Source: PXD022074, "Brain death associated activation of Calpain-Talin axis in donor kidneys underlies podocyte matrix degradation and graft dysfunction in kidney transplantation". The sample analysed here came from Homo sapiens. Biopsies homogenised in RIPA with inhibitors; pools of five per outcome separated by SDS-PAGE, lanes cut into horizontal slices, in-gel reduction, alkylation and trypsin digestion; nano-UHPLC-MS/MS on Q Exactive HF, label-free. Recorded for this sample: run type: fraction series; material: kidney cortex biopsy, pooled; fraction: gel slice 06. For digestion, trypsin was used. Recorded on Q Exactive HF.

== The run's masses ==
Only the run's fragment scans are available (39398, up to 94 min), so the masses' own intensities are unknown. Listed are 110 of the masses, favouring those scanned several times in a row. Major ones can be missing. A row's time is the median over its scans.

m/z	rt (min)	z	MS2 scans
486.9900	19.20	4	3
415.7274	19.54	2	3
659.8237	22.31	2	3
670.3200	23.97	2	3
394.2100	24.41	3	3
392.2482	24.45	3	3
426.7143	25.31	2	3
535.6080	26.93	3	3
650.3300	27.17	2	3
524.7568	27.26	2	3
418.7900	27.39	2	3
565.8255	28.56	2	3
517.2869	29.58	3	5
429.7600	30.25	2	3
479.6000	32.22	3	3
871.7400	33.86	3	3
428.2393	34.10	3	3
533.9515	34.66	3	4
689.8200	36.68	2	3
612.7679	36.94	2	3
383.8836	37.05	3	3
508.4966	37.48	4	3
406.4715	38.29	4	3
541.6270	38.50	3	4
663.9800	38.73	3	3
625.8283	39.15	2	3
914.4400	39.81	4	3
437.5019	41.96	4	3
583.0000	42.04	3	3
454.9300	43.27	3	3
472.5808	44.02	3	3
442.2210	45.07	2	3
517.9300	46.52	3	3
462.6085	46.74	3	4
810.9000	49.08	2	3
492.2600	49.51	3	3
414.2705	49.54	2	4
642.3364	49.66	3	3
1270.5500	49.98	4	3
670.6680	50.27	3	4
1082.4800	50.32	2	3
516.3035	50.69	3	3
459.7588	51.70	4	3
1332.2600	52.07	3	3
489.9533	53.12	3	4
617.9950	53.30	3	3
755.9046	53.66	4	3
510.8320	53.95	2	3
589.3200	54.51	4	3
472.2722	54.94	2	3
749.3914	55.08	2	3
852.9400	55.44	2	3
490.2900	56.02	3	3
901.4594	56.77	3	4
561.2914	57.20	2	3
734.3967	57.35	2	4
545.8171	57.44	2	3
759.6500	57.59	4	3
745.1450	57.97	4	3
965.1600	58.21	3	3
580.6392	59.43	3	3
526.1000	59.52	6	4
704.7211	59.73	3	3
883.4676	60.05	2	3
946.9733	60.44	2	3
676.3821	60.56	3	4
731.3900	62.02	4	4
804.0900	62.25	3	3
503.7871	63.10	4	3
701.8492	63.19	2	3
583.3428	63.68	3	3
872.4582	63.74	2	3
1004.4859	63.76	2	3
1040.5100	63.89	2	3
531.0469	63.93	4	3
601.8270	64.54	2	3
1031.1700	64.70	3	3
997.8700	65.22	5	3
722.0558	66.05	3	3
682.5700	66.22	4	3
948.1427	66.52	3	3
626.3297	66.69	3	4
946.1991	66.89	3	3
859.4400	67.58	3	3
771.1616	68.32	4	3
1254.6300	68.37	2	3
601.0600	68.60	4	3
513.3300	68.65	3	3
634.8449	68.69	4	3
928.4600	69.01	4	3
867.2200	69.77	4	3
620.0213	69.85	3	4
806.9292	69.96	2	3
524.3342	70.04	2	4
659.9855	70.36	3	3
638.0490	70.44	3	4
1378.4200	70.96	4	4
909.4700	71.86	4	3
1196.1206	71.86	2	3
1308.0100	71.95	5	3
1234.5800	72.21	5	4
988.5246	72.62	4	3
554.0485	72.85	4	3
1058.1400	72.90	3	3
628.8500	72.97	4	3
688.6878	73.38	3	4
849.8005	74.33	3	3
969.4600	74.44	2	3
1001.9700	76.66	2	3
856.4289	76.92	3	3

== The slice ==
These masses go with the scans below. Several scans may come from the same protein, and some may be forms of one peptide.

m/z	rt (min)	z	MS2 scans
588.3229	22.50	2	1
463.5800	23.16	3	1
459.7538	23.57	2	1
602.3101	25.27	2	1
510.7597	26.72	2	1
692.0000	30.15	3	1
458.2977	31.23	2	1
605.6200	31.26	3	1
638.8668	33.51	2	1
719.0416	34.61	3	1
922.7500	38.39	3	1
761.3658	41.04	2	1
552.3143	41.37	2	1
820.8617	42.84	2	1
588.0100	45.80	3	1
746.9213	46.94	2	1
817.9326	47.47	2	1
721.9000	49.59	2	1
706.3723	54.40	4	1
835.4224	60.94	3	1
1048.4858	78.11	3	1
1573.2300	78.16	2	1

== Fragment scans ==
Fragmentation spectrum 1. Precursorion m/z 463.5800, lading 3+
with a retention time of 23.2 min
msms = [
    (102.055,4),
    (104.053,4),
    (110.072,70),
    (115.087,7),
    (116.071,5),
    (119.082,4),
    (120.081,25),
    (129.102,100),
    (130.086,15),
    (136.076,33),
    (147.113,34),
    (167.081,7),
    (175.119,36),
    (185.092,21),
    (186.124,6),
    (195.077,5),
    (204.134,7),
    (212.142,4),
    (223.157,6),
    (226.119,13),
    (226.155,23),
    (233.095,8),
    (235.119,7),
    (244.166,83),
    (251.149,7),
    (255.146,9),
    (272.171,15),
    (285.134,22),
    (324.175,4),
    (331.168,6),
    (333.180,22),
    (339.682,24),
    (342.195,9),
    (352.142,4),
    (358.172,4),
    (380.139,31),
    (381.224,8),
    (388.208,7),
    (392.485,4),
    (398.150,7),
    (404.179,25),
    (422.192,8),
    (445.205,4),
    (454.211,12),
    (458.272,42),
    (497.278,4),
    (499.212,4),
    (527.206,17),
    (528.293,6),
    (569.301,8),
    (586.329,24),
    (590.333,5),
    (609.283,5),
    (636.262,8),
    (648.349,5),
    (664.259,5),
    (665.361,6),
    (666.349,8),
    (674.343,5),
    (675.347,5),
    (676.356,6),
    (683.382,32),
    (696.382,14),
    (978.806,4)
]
Possible peptides:
1. GKKDNYPQSVPR, very strong
What each peak is:
| m/z | ion |
|---|---|
| 136.076 | immonium Y |
| 175.119 | y1 |
| 186.124 | b2 |
| 255.146 | y2-NH3 |
| 272.171 | y2 |
| 342.195 | y6++ |
| 358.172 | internal KDN |
| 458.272 | y4 |
| 569.301 | y5-NH3 |
| 586.329 | y5 |
| 666.349 | y11++ |
| 683.382 | y6 |

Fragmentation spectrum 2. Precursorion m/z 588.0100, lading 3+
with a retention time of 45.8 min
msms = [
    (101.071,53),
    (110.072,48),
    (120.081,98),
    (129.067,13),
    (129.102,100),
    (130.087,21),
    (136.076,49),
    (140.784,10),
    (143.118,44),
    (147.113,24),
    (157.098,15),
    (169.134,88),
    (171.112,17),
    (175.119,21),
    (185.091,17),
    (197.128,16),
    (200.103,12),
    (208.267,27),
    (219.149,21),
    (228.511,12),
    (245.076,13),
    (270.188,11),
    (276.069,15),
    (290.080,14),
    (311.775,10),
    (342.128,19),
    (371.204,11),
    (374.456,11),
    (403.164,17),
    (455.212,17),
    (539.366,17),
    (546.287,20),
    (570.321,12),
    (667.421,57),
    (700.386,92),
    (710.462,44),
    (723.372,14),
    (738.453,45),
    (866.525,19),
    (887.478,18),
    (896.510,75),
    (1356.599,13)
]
Possible peptides:
1. IRVGLQAQPVPDEIVK, strong
What each peak is:
| m/z | ion |
|---|---|
| 101.071 | immonium Q |
| 129.102 | y1-H2O |
| 130.087 | y1-NH3 |
| 147.113 | y1 |
| 270.188 | b2 |
| 342.128 | internal PDE |
| 455.212 | internal PDEI |
| 539.366 | b5 |
| 667.421 | b6 |
| 700.386 | y6 |
| 710.462 | a7 |
| 738.453 | b7 |
| 866.525 | b8 |
| 896.510 | y8 |

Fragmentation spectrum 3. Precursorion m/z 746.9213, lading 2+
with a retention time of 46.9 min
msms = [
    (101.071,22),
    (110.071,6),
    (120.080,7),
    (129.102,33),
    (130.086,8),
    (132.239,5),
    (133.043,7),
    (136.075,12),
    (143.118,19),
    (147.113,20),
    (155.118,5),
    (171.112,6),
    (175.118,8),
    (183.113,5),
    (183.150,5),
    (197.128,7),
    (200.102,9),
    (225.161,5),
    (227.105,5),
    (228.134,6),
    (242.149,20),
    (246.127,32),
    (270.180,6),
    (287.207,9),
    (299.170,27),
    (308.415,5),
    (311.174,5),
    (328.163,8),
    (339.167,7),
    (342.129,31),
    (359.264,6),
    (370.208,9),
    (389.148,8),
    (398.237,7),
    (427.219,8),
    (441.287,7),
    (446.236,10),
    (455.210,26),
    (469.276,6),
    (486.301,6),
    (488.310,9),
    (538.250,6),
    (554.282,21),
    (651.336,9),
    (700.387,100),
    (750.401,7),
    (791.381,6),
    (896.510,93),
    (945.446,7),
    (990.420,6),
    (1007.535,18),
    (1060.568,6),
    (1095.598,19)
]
Relative to scan 2, the neutral mass is about 269.18 Da lighter. Shared peaks include that scan's y1, y6 and y8. Moved by the same mass: scan 2's b5 to 270.180 (b3 here), b6 to 398.237 (b4 here), b7 to 469.276 (b5 here).
Possible peptides:
1. VGLQAQPVPDEIVK, very strong
What each peak is:
| m/z | ion |
|---|---|
| 101.071 | immonium Q |
| 129.102 | a2 |
| 130.086 | y1-NH3 |
| 143.118 | internal GL-CO |
| 147.113 | y1 |
| 171.112 | internal GL |
| 197.128 | internal PV |
| 200.102 | internal QA |
| 242.149 | internal LQ |
| 270.180 | b3 |
| 299.170 | internal GLQ |
| 328.163 | internal QAQ |
| 342.129 | internal PDE |
| 359.264 | y3 |
| 370.208 | internal GLQA |
| 398.237 | b4 |
| 455.210 | internal PDEI |
| 469.276 | b5 |
| 488.310 | y4 |
| 538.250 | internal PVPDE |
| 554.282 | internal PDEIV |
| 651.336 | internal PVPDEI |
| 700.387 | y6 |
| 896.510 | y8 |
| 1007.535 | y9-NH3 |
| 1095.598 | y10 |

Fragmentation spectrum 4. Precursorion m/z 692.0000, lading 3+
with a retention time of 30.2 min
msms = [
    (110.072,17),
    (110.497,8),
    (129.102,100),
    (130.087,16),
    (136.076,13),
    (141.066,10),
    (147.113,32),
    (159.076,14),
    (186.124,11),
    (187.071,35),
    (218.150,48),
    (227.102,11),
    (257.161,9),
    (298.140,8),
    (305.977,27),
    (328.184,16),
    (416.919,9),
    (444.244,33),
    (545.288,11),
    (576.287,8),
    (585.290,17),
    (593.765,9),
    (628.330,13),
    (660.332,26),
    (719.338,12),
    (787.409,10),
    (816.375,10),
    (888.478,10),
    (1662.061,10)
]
Possible peptides:
1. GEAGKFEAN[Deamidated]GSHTEITPEAK, strong
What each peak is:
| m/z | ion |
|---|---|
| 110.072 | immonium H |
| 129.102 | y1-H2O |
| 130.087 | y1-NH3 |
| 147.113 | y1 |
| 159.076 | a2 |
| 186.124 | internal GK |
| 187.071 | b2 |
| 218.150 | y2 |
| 227.102 | internal PE |
| 257.161 | internal AGK |
| 298.140 | internal PEA |
| 444.244 | y4 |
| 545.288 | y5 |
| 576.287 | y11-H2O++ |
| 585.290 | y11++ |
| 593.765 | b12++ |
| 719.338 | b7 |
| 787.409 | y7 |
| 816.375 | y15++ |
| 888.478 | y8 |

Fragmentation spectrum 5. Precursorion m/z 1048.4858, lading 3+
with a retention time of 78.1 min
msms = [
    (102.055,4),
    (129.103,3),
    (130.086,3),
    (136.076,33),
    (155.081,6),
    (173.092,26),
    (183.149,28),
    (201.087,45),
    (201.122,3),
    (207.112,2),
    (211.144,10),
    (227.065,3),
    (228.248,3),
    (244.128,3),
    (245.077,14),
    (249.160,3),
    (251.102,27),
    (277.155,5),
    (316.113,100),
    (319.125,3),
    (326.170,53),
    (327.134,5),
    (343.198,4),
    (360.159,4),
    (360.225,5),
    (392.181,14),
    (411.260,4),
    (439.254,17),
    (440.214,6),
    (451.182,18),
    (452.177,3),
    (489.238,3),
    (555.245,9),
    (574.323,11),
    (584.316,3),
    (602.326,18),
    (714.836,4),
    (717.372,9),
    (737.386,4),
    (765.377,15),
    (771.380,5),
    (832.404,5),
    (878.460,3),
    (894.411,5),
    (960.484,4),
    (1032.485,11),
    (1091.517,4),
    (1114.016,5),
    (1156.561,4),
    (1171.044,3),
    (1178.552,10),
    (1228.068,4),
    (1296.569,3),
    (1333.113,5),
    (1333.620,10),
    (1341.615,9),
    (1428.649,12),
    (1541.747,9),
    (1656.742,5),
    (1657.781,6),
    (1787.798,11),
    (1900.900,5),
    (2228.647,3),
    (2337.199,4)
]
Possible peptides:
1. AEDYPIDLYYLMDLSYSMKDDLENVK, very strong
What each peak is:
| m/z | ion |
|---|---|
| 102.055 | immonium E |
| 129.103 | y1-H2O |
| 130.086 | y1-NH3 |
| 136.076 | immonium Y |
| 173.092 | a2 |
| 183.149 | internal PI-CO |
| 201.087 | b2 |
| 201.122 | internal LS |
| 211.144 | internal PI |
| 227.065 | internal ED-H2O |
| 244.128 | internal KD |
| 245.077 | internal ED |
| 249.160 | internal LY-CO |
| 251.102 | internal SY |
| 277.155 | internal LY |
| 316.113 | b3 |
| 326.170 | internal PID |
| 327.134 | internal YY |
| 343.198 | y3-NH3 |
| 360.159 | internal LMD |
| 360.225 | y3 |
| 392.181 | internal DLY |
| 439.254 | internal PIDL |
| 440.214 | internal LYY |
| 555.245 | internal DLYY |
| 714.836 | y12++ |
| 717.372 | y6 |
| 765.377 | internal PIDLYY |
| 771.380 | y13++ |
| 832.404 | y7 |
| 894.411 | y15++ |
| 960.484 | y8 |
| 1032.485 | y17++ |
| 1114.016 | y18++ |
| 1228.068 | y20++ |
| 1341.615 | y11 |
| 1428.649 | y12 |
| 1541.747 | y13 |
| 1787.798 | y15 |
| 1900.900 | y16 |

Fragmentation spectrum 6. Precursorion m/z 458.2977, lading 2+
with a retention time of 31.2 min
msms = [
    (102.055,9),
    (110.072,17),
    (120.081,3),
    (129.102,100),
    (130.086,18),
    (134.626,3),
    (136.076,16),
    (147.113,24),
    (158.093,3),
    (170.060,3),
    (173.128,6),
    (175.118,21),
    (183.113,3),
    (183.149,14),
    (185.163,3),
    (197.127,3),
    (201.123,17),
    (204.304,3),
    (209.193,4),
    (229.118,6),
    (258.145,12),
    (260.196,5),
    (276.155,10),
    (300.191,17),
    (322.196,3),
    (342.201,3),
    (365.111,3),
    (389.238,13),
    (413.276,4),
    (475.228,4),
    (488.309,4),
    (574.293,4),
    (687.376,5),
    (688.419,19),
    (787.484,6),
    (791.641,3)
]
Possible peptides:
1. KVSLVLEK, very strong
What each peak is:
| m/z | ion |
|---|---|
| 102.055 | immonium E |
| 129.102 | y1-H2O |
| 130.086 | y1-NH3 |
| 147.113 | y1 |
| 258.145 | y2-H2O |
| 276.155 | y2 |
| 300.191 | internal VSL |
| 342.201 | internal VLE |
| 389.238 | y3 |
| 413.276 | internal SLVL |
| 488.309 | y4 |
| 688.419 | y6 |
| 787.484 | y7 |

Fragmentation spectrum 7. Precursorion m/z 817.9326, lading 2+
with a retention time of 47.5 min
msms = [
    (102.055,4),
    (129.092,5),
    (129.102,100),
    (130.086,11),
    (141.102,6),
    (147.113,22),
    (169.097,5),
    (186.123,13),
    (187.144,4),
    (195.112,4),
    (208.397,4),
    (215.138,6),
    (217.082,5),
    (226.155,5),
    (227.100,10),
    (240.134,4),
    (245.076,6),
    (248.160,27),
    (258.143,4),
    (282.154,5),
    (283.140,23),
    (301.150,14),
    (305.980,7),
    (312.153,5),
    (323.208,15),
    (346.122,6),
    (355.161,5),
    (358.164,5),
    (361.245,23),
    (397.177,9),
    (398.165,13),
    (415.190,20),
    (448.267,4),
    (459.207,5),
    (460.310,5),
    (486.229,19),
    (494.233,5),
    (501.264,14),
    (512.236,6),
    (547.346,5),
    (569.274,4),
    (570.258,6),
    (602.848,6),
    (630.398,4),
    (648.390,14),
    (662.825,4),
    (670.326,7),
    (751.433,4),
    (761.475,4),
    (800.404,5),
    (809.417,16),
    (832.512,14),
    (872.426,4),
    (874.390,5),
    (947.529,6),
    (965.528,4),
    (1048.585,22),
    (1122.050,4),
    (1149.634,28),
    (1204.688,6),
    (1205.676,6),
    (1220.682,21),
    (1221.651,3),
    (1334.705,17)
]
Possible peptides:
1. DGKNATTDALTSVLTK, very strong
What each peak is:
| m/z | ion |
|---|---|
| 129.102 | y1-H2O |
| 130.086 | y1-NH3 |
| 147.113 | y1 |
| 186.123 | internal GK |
| 187.144 | internal LT-CO |
| 215.138 | internal LT |
| 217.082 | internal TD |
| 248.160 | y2 |
| 283.140 | b3-H2O |
| 301.150 | b3 |
| 361.245 | y3 |
| 397.177 | b4-H2O |
| 398.165 | b4-NH3 |
| 415.190 | b4 |
| 460.310 | y4 |
| 486.229 | b5 |
| 494.233 | b10++ |
| 547.346 | y5 |
| 569.274 | b6-H2O |
| 570.258 | b6-NH3 |
| 648.390 | y6 |
| 761.475 | y7 |
| 809.417 | precursor-NH3++ |
| 832.512 | y8 |
| 874.390 | b9 |
| 947.529 | y9 |
| 1048.585 | y10 |
| 1149.634 | y11 |
| 1220.682 | y12 |
| 1334.705 | y13 |

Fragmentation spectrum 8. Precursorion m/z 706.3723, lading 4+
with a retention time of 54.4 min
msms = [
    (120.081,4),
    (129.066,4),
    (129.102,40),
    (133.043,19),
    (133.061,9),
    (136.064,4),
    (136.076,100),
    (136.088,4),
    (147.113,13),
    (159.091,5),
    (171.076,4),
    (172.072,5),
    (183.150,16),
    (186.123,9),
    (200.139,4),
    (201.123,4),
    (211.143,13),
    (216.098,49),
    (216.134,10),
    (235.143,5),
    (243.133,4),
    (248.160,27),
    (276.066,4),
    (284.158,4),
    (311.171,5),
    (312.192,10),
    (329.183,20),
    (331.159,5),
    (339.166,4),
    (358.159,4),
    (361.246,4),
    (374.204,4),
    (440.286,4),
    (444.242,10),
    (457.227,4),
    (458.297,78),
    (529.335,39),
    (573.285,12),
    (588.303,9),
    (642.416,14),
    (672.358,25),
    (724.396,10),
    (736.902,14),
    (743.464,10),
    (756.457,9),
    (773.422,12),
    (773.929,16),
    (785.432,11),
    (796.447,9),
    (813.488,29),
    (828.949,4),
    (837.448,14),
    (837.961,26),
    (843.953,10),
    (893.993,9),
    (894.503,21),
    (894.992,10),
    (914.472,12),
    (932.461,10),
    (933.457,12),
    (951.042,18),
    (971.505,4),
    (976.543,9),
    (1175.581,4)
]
Possible peptides:
1. SKDIEVLEGKPIYVDC[Carbamidomethyl]YGNLAPLTK, very strong
What each peak is:
| m/z | ion |
|---|---|
| 129.102 | y1-H2O |
| 133.043 | immonium C(cam) |
| 136.076 | immonium Y |
| 147.113 | y1 |
| 172.072 | internal GN |
| 183.150 | internal PI-CO |
| 186.123 | internal GK |
| 211.143 | internal PI |
| 216.134 | b2 |
| 243.133 | internal IE |
| 248.160 | y2 |
| 276.066 | internal DC[Carbamidomethyl] |
| 312.192 | internal PLT |
| 331.159 | b3 |
| 358.159 | internal DIE |
| 361.246 | y3 |
| 374.204 | internal PIY |
| 440.286 | y4-H2O |
| 444.242 | b4 |
| 457.227 | internal DIEV |
| 458.297 | y4 |
| 529.335 | y5 |
| 573.285 | b5 |
| 588.303 | internal PIYVD |
| 642.416 | y6 |
| 672.358 | b6 |
| 736.902 | b13++ |
| 756.457 | y7 |
| 785.432 | b7 |
| 796.447 | y8-NH3 |
| 813.488 | y8 |
| 843.953 | b15++ |
| 914.472 | b8 |
| 971.505 | b9 |
| 976.543 | y9 |

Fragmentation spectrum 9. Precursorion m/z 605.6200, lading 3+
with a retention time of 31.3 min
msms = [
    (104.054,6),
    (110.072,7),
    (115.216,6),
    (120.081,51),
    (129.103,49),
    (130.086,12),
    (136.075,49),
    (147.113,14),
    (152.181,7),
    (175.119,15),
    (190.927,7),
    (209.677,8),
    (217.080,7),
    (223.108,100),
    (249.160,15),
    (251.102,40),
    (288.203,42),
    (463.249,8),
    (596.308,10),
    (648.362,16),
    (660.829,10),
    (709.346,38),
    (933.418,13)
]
Possible peptides:
1. SYFPESQNDVGKQSTK, strong
What each peak is:
| m/z | ion |
|---|---|
| 120.081 | immonium F |
| 129.103 | y1-H2O |
| 130.086 | y1-NH3 |
| 136.075 | immonium Y |
| 147.113 | y1 |
| 217.080 | internal ES |
| 223.108 | a2 |
| 251.102 | b2 |
| 463.249 | y4 |
| 596.308 | y11++ |
| 648.362 | y6 |
| 660.829 | y12++ |
| 709.346 | y13++ |

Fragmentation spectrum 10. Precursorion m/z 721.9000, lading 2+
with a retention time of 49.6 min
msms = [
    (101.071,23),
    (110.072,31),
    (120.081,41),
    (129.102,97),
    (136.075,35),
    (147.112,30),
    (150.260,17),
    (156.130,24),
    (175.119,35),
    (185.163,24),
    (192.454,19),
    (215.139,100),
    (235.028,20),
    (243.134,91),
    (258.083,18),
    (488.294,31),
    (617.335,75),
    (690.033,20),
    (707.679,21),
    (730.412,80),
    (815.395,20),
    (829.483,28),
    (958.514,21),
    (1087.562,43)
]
Possible peptides:
1. ELLEEVLEGKQR, very strong
What each peak is:
| m/z | ion |
|---|---|
| 101.071 | immonium Q |
| 175.119 | y1 |
| 215.139 | a2 |
| 243.134 | b2 |
| 488.294 | y4 |
| 617.335 | y5 |
| 730.412 | y6 |
| 829.483 | y7 |
| 958.514 | y8 |
| 1087.562 | y9 |

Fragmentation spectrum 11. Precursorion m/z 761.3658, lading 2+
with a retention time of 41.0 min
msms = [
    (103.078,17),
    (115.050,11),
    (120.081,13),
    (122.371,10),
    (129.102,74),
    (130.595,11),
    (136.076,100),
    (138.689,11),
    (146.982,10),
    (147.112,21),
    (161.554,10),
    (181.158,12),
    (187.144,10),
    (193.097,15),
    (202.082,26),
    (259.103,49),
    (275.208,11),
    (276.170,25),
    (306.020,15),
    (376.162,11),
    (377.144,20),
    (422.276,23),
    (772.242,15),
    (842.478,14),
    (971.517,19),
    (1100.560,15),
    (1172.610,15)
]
Possible peptides:
1. SNGYEEAYSVFKK, very strong
What each peak is:
| m/z | ion |
|---|---|
| 120.081 | immonium F |
| 129.102 | y1-H2O |
| 136.076 | immonium Y |
| 147.112 | y1 |
| 202.082 | b2 |
| 259.103 | b3 |
| 275.208 | y2 |
| 276.170 | internal FK |
| 422.276 | y3 |
| 842.478 | y7 |
| 971.517 | y8 |
| 1100.560 | y9 |

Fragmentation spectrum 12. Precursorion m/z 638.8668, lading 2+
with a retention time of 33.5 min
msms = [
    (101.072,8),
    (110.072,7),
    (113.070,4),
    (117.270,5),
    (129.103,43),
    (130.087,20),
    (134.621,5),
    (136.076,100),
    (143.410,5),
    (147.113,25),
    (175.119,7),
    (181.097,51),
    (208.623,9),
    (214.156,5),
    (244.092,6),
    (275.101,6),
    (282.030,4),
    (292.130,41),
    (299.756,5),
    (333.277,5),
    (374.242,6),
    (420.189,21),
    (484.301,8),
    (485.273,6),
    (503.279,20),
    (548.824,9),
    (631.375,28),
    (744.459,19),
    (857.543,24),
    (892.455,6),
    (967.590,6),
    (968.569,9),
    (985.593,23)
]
Possible peptides:
1. YQQLIKENLK, very strong
What each peak is:
| m/z | ion |
|---|---|
| 101.072 | immonium Q |
| 129.103 | y1-H2O |
| 130.087 | y1-NH3 |
| 136.076 | immonium Y |
| 147.113 | y1 |
| 244.092 | internal EN |
| 275.101 | b2-NH3 |
| 292.130 | b2 |
| 374.242 | y3 |
| 420.189 | b3 |
| 484.301 | y8-H2O++ |
| 485.273 | y4-H2O |
| 503.279 | y4 |
| 548.824 | y9-NH3++ |
| 631.375 | y5 |
| 744.459 | y6 |
| 857.543 | y7 |
| 967.590 | y8-H2O |
| 968.569 | y8-NH3 |
| 985.593 | y8 |

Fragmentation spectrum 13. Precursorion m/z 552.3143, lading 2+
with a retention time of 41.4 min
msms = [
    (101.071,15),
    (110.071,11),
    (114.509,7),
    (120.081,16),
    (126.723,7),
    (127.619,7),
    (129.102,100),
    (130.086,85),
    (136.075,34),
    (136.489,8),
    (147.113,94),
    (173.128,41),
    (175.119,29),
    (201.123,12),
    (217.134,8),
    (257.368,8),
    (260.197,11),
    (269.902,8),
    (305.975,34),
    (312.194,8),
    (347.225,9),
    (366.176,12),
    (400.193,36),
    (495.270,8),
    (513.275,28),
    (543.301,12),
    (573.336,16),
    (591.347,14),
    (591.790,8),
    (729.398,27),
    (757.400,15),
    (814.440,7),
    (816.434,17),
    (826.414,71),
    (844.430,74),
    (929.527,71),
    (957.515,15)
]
Possible peptides:
1. ENRLPFSIK, very strong
What each peak is:
| m/z | ion |
|---|---|
| 120.081 | immonium F |
| 129.102 | y1-H2O |
| 130.086 | y1-NH3 |
| 147.113 | y1 |
| 173.128 | internal SI-CO |
| 201.123 | internal SI |
| 260.197 | y2 |
| 347.225 | y3 |
| 400.193 | b3 |
| 495.270 | b4-H2O |
| 513.275 | b4 |
| 573.336 | y5-H2O |
| 591.347 | y5 |
| 729.398 | a6 |
| 757.400 | b6 |
| 816.434 | a7 |
| 826.414 | b7-H2O |
| 844.430 | b7 |
| 957.515 | b8 |

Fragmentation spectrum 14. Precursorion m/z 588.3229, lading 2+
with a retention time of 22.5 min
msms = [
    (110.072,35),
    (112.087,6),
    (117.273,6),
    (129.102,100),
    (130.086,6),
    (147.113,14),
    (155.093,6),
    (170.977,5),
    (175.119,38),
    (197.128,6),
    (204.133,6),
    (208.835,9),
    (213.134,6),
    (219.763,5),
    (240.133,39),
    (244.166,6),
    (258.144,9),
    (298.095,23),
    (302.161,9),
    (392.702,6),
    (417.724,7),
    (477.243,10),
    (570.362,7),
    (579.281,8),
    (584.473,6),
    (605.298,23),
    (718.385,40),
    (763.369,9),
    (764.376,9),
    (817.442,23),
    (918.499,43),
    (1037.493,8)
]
Possible peptides:
1. EKTVLQSTNR, very strong
What each peak is:
| m/z | ion |
|---|---|
| 112.087 | immonium R-NH3 |
| 175.119 | y1 |
| 240.133 | b2-H2O |
| 258.144 | b2 |
| 477.243 | y4 |
| 605.298 | y5 |
| 718.385 | y6 |
| 817.442 | y7 |
| 918.499 | y8 |

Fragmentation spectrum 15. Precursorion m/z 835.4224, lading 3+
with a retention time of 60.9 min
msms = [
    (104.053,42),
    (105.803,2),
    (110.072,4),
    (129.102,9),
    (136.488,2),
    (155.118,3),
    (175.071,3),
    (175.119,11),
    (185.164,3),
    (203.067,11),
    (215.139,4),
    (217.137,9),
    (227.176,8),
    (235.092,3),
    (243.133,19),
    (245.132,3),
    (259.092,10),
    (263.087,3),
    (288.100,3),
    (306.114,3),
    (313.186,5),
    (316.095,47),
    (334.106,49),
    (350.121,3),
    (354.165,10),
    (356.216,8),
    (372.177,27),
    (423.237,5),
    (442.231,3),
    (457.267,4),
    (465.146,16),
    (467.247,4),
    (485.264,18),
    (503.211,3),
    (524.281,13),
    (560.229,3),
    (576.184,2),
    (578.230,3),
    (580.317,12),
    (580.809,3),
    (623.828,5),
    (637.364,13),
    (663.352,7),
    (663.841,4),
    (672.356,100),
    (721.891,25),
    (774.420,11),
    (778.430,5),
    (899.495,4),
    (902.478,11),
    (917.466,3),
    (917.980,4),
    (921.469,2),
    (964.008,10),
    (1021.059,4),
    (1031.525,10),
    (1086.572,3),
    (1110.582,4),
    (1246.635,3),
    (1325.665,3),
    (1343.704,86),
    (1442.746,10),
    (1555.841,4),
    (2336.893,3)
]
Possible peptides:
1. DSMMIEELLVPSKEQHLTFTR, very strong
What each peak is:
| m/z | ion |
|---|---|
| 104.053 | immonium M |
| 110.072 | immonium H |
| 175.071 | a2 |
| 175.119 | y1 |
| 203.067 | b2 |
| 215.139 | internal LT |
| 217.137 | internal MI-CO |
| 227.176 | internal LL |
| 235.092 | internal MM-CO |
| 243.133 | internal IE |
| 245.132 | internal MI |
| 259.092 | internal EE |
| 263.087 | internal MM |
| 306.114 | a3 |
| 313.186 | internal PSK |
| 316.095 | b3-H2O |
| 334.106 | b3 |
| 350.121 | internal SMM |
| 354.165 | internal IEE-H2O |
| 356.216 | internal ELL |
| 372.177 | internal IEE |
| 423.237 | y3 |
| 442.231 | internal PSKE |
| 465.146 | b4 |
| 524.281 | y4 |
| 578.230 | b5 |
| 580.317 | y9++ |
| 623.828 | y10++ |
| 637.364 | y5 |
| 663.352 | y11-H2O++ |
| 663.841 | y11-NH3++ |
| 672.356 | y11++ |
| 721.891 | y12++ |
| 774.420 | y6 |
| 778.430 | y13++ |
| 899.495 | y15++ |
| 902.478 | y7 |
| 964.008 | y16++ |
| 1031.525 | y8 |
| 1343.704 | y11 |
| 1555.841 | y13 |

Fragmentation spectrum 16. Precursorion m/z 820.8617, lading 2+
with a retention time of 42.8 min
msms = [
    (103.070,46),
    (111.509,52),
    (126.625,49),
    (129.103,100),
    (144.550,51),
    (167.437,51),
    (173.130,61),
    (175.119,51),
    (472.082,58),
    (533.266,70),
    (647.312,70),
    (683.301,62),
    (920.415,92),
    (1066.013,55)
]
Possible peptides:
1. LSC[Carbamidomethyl]SC[Carbamidomethyl]ISWNPSSSR, strong
What each peak is:
| m/z | ion |
|---|---|
| 173.130 | a2 |
| 175.119 | y1 |
| 533.266 | y5 |
| 647.312 | y6 |
| 920.415 | y8 |

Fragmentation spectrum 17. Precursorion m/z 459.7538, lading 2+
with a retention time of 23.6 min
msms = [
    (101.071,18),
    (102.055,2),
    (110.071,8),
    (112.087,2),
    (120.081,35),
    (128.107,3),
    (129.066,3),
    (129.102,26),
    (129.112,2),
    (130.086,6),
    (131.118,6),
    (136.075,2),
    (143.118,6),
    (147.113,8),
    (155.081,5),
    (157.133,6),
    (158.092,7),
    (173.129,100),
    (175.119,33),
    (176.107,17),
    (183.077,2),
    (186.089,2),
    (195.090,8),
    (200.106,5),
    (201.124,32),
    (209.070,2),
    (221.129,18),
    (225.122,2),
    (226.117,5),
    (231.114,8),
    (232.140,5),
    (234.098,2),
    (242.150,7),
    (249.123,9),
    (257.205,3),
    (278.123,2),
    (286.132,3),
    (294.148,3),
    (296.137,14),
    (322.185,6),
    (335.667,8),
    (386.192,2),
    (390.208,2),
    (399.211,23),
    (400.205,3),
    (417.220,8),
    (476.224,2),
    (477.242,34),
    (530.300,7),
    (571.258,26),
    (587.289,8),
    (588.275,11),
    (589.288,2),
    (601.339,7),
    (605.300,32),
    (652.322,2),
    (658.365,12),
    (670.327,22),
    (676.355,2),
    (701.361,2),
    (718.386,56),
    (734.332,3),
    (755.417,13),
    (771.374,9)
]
Compared with scan 14, the neutral mass is about 257.14 Da lighter. Shared peaks include scan 14's y1, y4, y5 and y6.
Possible peptides:
1. TVLQSTNR, very strong
What each peak is:
| m/z | ion |
|---|---|
| 101.071 | immonium Q |
| 112.087 | immonium R-NH3 |
| 129.112 | immonium R |
| 158.092 | y1-NH3 |
| 173.129 | a2 |
| 175.119 | y1 |
| 201.124 | b2 |
| 242.150 | internal LQ |
| 294.148 | y5-H2O++ |
| 390.208 | y3 |
| 477.242 | y4 |
| 587.289 | y5-H2O |
| 588.275 | y5-NH3 |
| 605.300 | y5 |
| 701.361 | y6-NH3 |
| 718.386 | y6 |

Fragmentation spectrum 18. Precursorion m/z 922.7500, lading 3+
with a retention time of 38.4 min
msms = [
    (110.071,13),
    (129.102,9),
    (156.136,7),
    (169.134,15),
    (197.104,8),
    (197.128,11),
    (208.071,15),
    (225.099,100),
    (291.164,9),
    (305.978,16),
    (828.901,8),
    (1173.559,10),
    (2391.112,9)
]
Possible peptides:
1. SHPVEDGGTDNPAFNHIELNSDQSGK via the M+1 peak, very weak
2. SHPVEDGGTDN[Deamidated]PAFNHIELNSDQSGK, very weak
The 1 Da shift has two readings: isotope or deamidation.
What each peak is (best match):
| m/z | ion |
|---|---|
| 110.071 | immonium H |
| 129.102 | y1-H2O |
| 169.134 | internal PV-CO |
| 197.104 | a2 |
| 197.128 | internal PV |
| 225.099 | b2 |
| 291.164 | y3 |
| 828.901 | y15++ |

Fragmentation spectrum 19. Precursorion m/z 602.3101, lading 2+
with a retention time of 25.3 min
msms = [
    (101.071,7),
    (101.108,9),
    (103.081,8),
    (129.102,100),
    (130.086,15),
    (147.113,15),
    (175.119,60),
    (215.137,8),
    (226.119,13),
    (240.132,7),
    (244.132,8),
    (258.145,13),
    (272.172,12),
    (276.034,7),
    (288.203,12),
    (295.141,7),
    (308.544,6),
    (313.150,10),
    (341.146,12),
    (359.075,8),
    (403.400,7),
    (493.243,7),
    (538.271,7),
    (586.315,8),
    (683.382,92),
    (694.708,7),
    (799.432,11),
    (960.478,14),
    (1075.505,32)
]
Against scan 1, the neutral mass is about 185.11 Da lighter. Shared peaks include scan 1's y1, y2 and y6.
Possible peptides:
1. KDNYPQSVPR, very strong
What each peak is:
| m/z | ion |
|---|---|
| 101.071 | immonium Q |
| 101.108 | a1 |
| 175.119 | y1 |
| 226.119 | b2-H2O |
| 244.132 | b2 |
| 272.172 | y2 |
| 295.141 | internal PQS-H2O |
| 313.150 | internal PQS |
| 341.146 | b3-NH3 |
| 538.271 | y9++ |
| 683.382 | y6 |
| 960.478 | y8 |
| 1075.505 | y9 |

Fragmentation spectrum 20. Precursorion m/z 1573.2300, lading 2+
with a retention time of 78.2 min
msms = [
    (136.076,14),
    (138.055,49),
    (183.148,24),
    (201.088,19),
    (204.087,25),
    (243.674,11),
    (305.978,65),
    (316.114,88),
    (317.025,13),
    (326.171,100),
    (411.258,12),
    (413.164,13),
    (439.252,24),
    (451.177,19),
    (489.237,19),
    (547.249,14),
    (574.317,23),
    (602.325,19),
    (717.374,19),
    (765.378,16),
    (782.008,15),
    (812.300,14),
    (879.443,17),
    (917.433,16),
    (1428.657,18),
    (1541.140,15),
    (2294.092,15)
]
Possible peptides:
1. AEDYPIDLYYLMDLSYSMKDDLENVK via the M+2 peak, weak
What each peak is:
| m/z | ion |
|---|---|
| 136.076 | immonium Y |
| 201.088 | b2 |
| 316.114 | b3 |
| 326.171 | internal PID |
| 439.252 | internal PIDL |
| 489.237 | internal DYPI |
| 717.374 | y6 |
| 765.378 | internal PIDLYY |
| 917.433 | b8 |
| 1428.657 | y12 |

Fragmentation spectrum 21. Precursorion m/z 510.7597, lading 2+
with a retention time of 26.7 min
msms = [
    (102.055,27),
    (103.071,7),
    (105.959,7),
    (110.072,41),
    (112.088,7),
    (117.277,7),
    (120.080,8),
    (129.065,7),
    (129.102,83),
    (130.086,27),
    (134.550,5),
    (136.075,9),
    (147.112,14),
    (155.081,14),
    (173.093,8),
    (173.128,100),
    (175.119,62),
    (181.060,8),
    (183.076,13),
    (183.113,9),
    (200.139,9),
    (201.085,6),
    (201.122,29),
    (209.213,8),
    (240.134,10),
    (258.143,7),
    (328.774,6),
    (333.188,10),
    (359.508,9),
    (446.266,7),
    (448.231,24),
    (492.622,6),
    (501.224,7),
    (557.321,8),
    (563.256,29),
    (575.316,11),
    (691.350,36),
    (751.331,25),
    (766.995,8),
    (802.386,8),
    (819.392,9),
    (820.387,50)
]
Possible peptides:
1. SLEKDSWR, very strong
What each peak is:
| m/z | ion |
|---|---|
| 102.055 | immonium E |
| 112.088 | immonium R-NH3 |
| 173.128 | a2 |
| 175.119 | y1 |
| 183.113 | b2-H2O |
| 201.122 | b2 |
| 240.134 | internal EK-H2O |
| 258.143 | internal EK |
| 448.231 | y3 |
| 563.256 | y4 |
| 691.350 | y5 |
| 802.386 | y6-H2O |
| 820.387 | y6 |

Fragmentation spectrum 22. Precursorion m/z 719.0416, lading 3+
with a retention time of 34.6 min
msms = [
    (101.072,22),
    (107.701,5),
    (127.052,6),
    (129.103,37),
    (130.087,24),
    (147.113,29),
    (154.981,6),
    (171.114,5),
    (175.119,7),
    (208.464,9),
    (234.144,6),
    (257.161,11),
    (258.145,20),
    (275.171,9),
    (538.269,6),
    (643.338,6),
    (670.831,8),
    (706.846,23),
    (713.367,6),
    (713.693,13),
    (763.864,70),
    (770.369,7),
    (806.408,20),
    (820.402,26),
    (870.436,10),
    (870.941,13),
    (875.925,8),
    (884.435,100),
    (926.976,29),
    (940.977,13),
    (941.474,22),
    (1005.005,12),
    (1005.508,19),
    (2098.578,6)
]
Possible peptides:
1. VEADRGRELEEQNLQLQK, strong
What each peak is:
| m/z | ion |
|---|---|
| 101.072 | immonium Q |
| 129.103 | y1-H2O |
| 130.087 | y1-NH3 |
| 147.113 | y1 |
| 257.161 | y2-H2O |
| 258.145 | y2-NH3 |
| 275.171 | y2 |
| 706.846 | b12++ |
| 713.367 | precursor-NH3+++ |
| 763.864 | b13++ |
| 820.402 | b14++ |
| 875.925 | b15-NH3++ |
| 884.435 | b15++ |
| 940.977 | b16++ |
| 941.474 | b16++ isotope |
| 1005.005 | b17++ |
| 1005.508 | b17++ isotope |

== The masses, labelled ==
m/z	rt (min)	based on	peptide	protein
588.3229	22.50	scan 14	EKTVLQSTNR	CGN
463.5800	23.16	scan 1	GKKDNYPQSVPR	MYO1C
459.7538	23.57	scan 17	TVLQSTNR	CGN
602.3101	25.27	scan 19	KDNYPQSVPR	MYO1C
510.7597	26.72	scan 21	SLEKDSWR	CGN
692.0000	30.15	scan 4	GEAGKFEAN[Deamidated]GSHTEITPEAK	ANK3
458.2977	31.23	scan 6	KVSLVLEK	CGN
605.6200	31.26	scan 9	SYFPESQNDVGKQSTK	ANK3
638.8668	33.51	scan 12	YQQLIKENLK	ALDH6A1
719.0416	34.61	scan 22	VEADRGRELEEQNLQLQK	CGN
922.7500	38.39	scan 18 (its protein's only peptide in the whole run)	SHPVEDGGTDNPAFNHIELNSDQSGK via the M+1 peak (only a guess)	SLC5A8, if the peptide is right (rests on one peptide)
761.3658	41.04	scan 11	SNGYEEAYSVFKK	PAFAH1B1
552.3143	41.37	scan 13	ENRLPFSIK	ANK3
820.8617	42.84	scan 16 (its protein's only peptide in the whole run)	LSC[Carbamidomethyl]SC[Carbamidomethyl]ISWNPSSSR	SEH1L (rests on one peptide)
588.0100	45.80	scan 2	IRVGLQAQPVPDEIVK	ANK3
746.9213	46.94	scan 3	VGLQAQPVPDEIVK	ANK3
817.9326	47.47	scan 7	DGKNATTDALTSVLTK	ANK3
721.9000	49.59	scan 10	ELLEEVLEGKQR	CGN
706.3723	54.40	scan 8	SKDIEVLEGKPIYVDC[Carbamidomethyl]YGNLAPLTK	ANK3
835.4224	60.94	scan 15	DSMMIEELLVPSKEQHLTFTR	ANK3
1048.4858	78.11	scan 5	AEDYPIDLYYLMDLSYSMKDDLENVK	ITGB1
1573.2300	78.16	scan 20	AEDYPIDLYYLMDLSYSMKDDLENVK via the M+2 peak (uncertain)	ITGB1, if the peptide is right

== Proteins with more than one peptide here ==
- Scans 1 and 19: 2 peptides of Unconventional myosin-Ic (MYO1C, O00159). These scans cover residues 883-894 of its 1063 residues.
- Scans 2, 3, 4, 7, 8, 9, 13 and 15: 8 peptides of Ankyrin-3 (ANK3, Q12955). These scans cover residues 933-953, 1175-1190, 1354-1378, 1392-1400, 4145-4160, 4243-4262 and 4265-4280 of its 4377 residues.
- Scans 6, 10, 14, 17, 21 and 22: 6 peptides of Cingulin (CGN, Q9P2M7). These scans cover residues 336-343, 474-485, 671-688, 1067-1076 and 1151-1158 of its 1203 residues.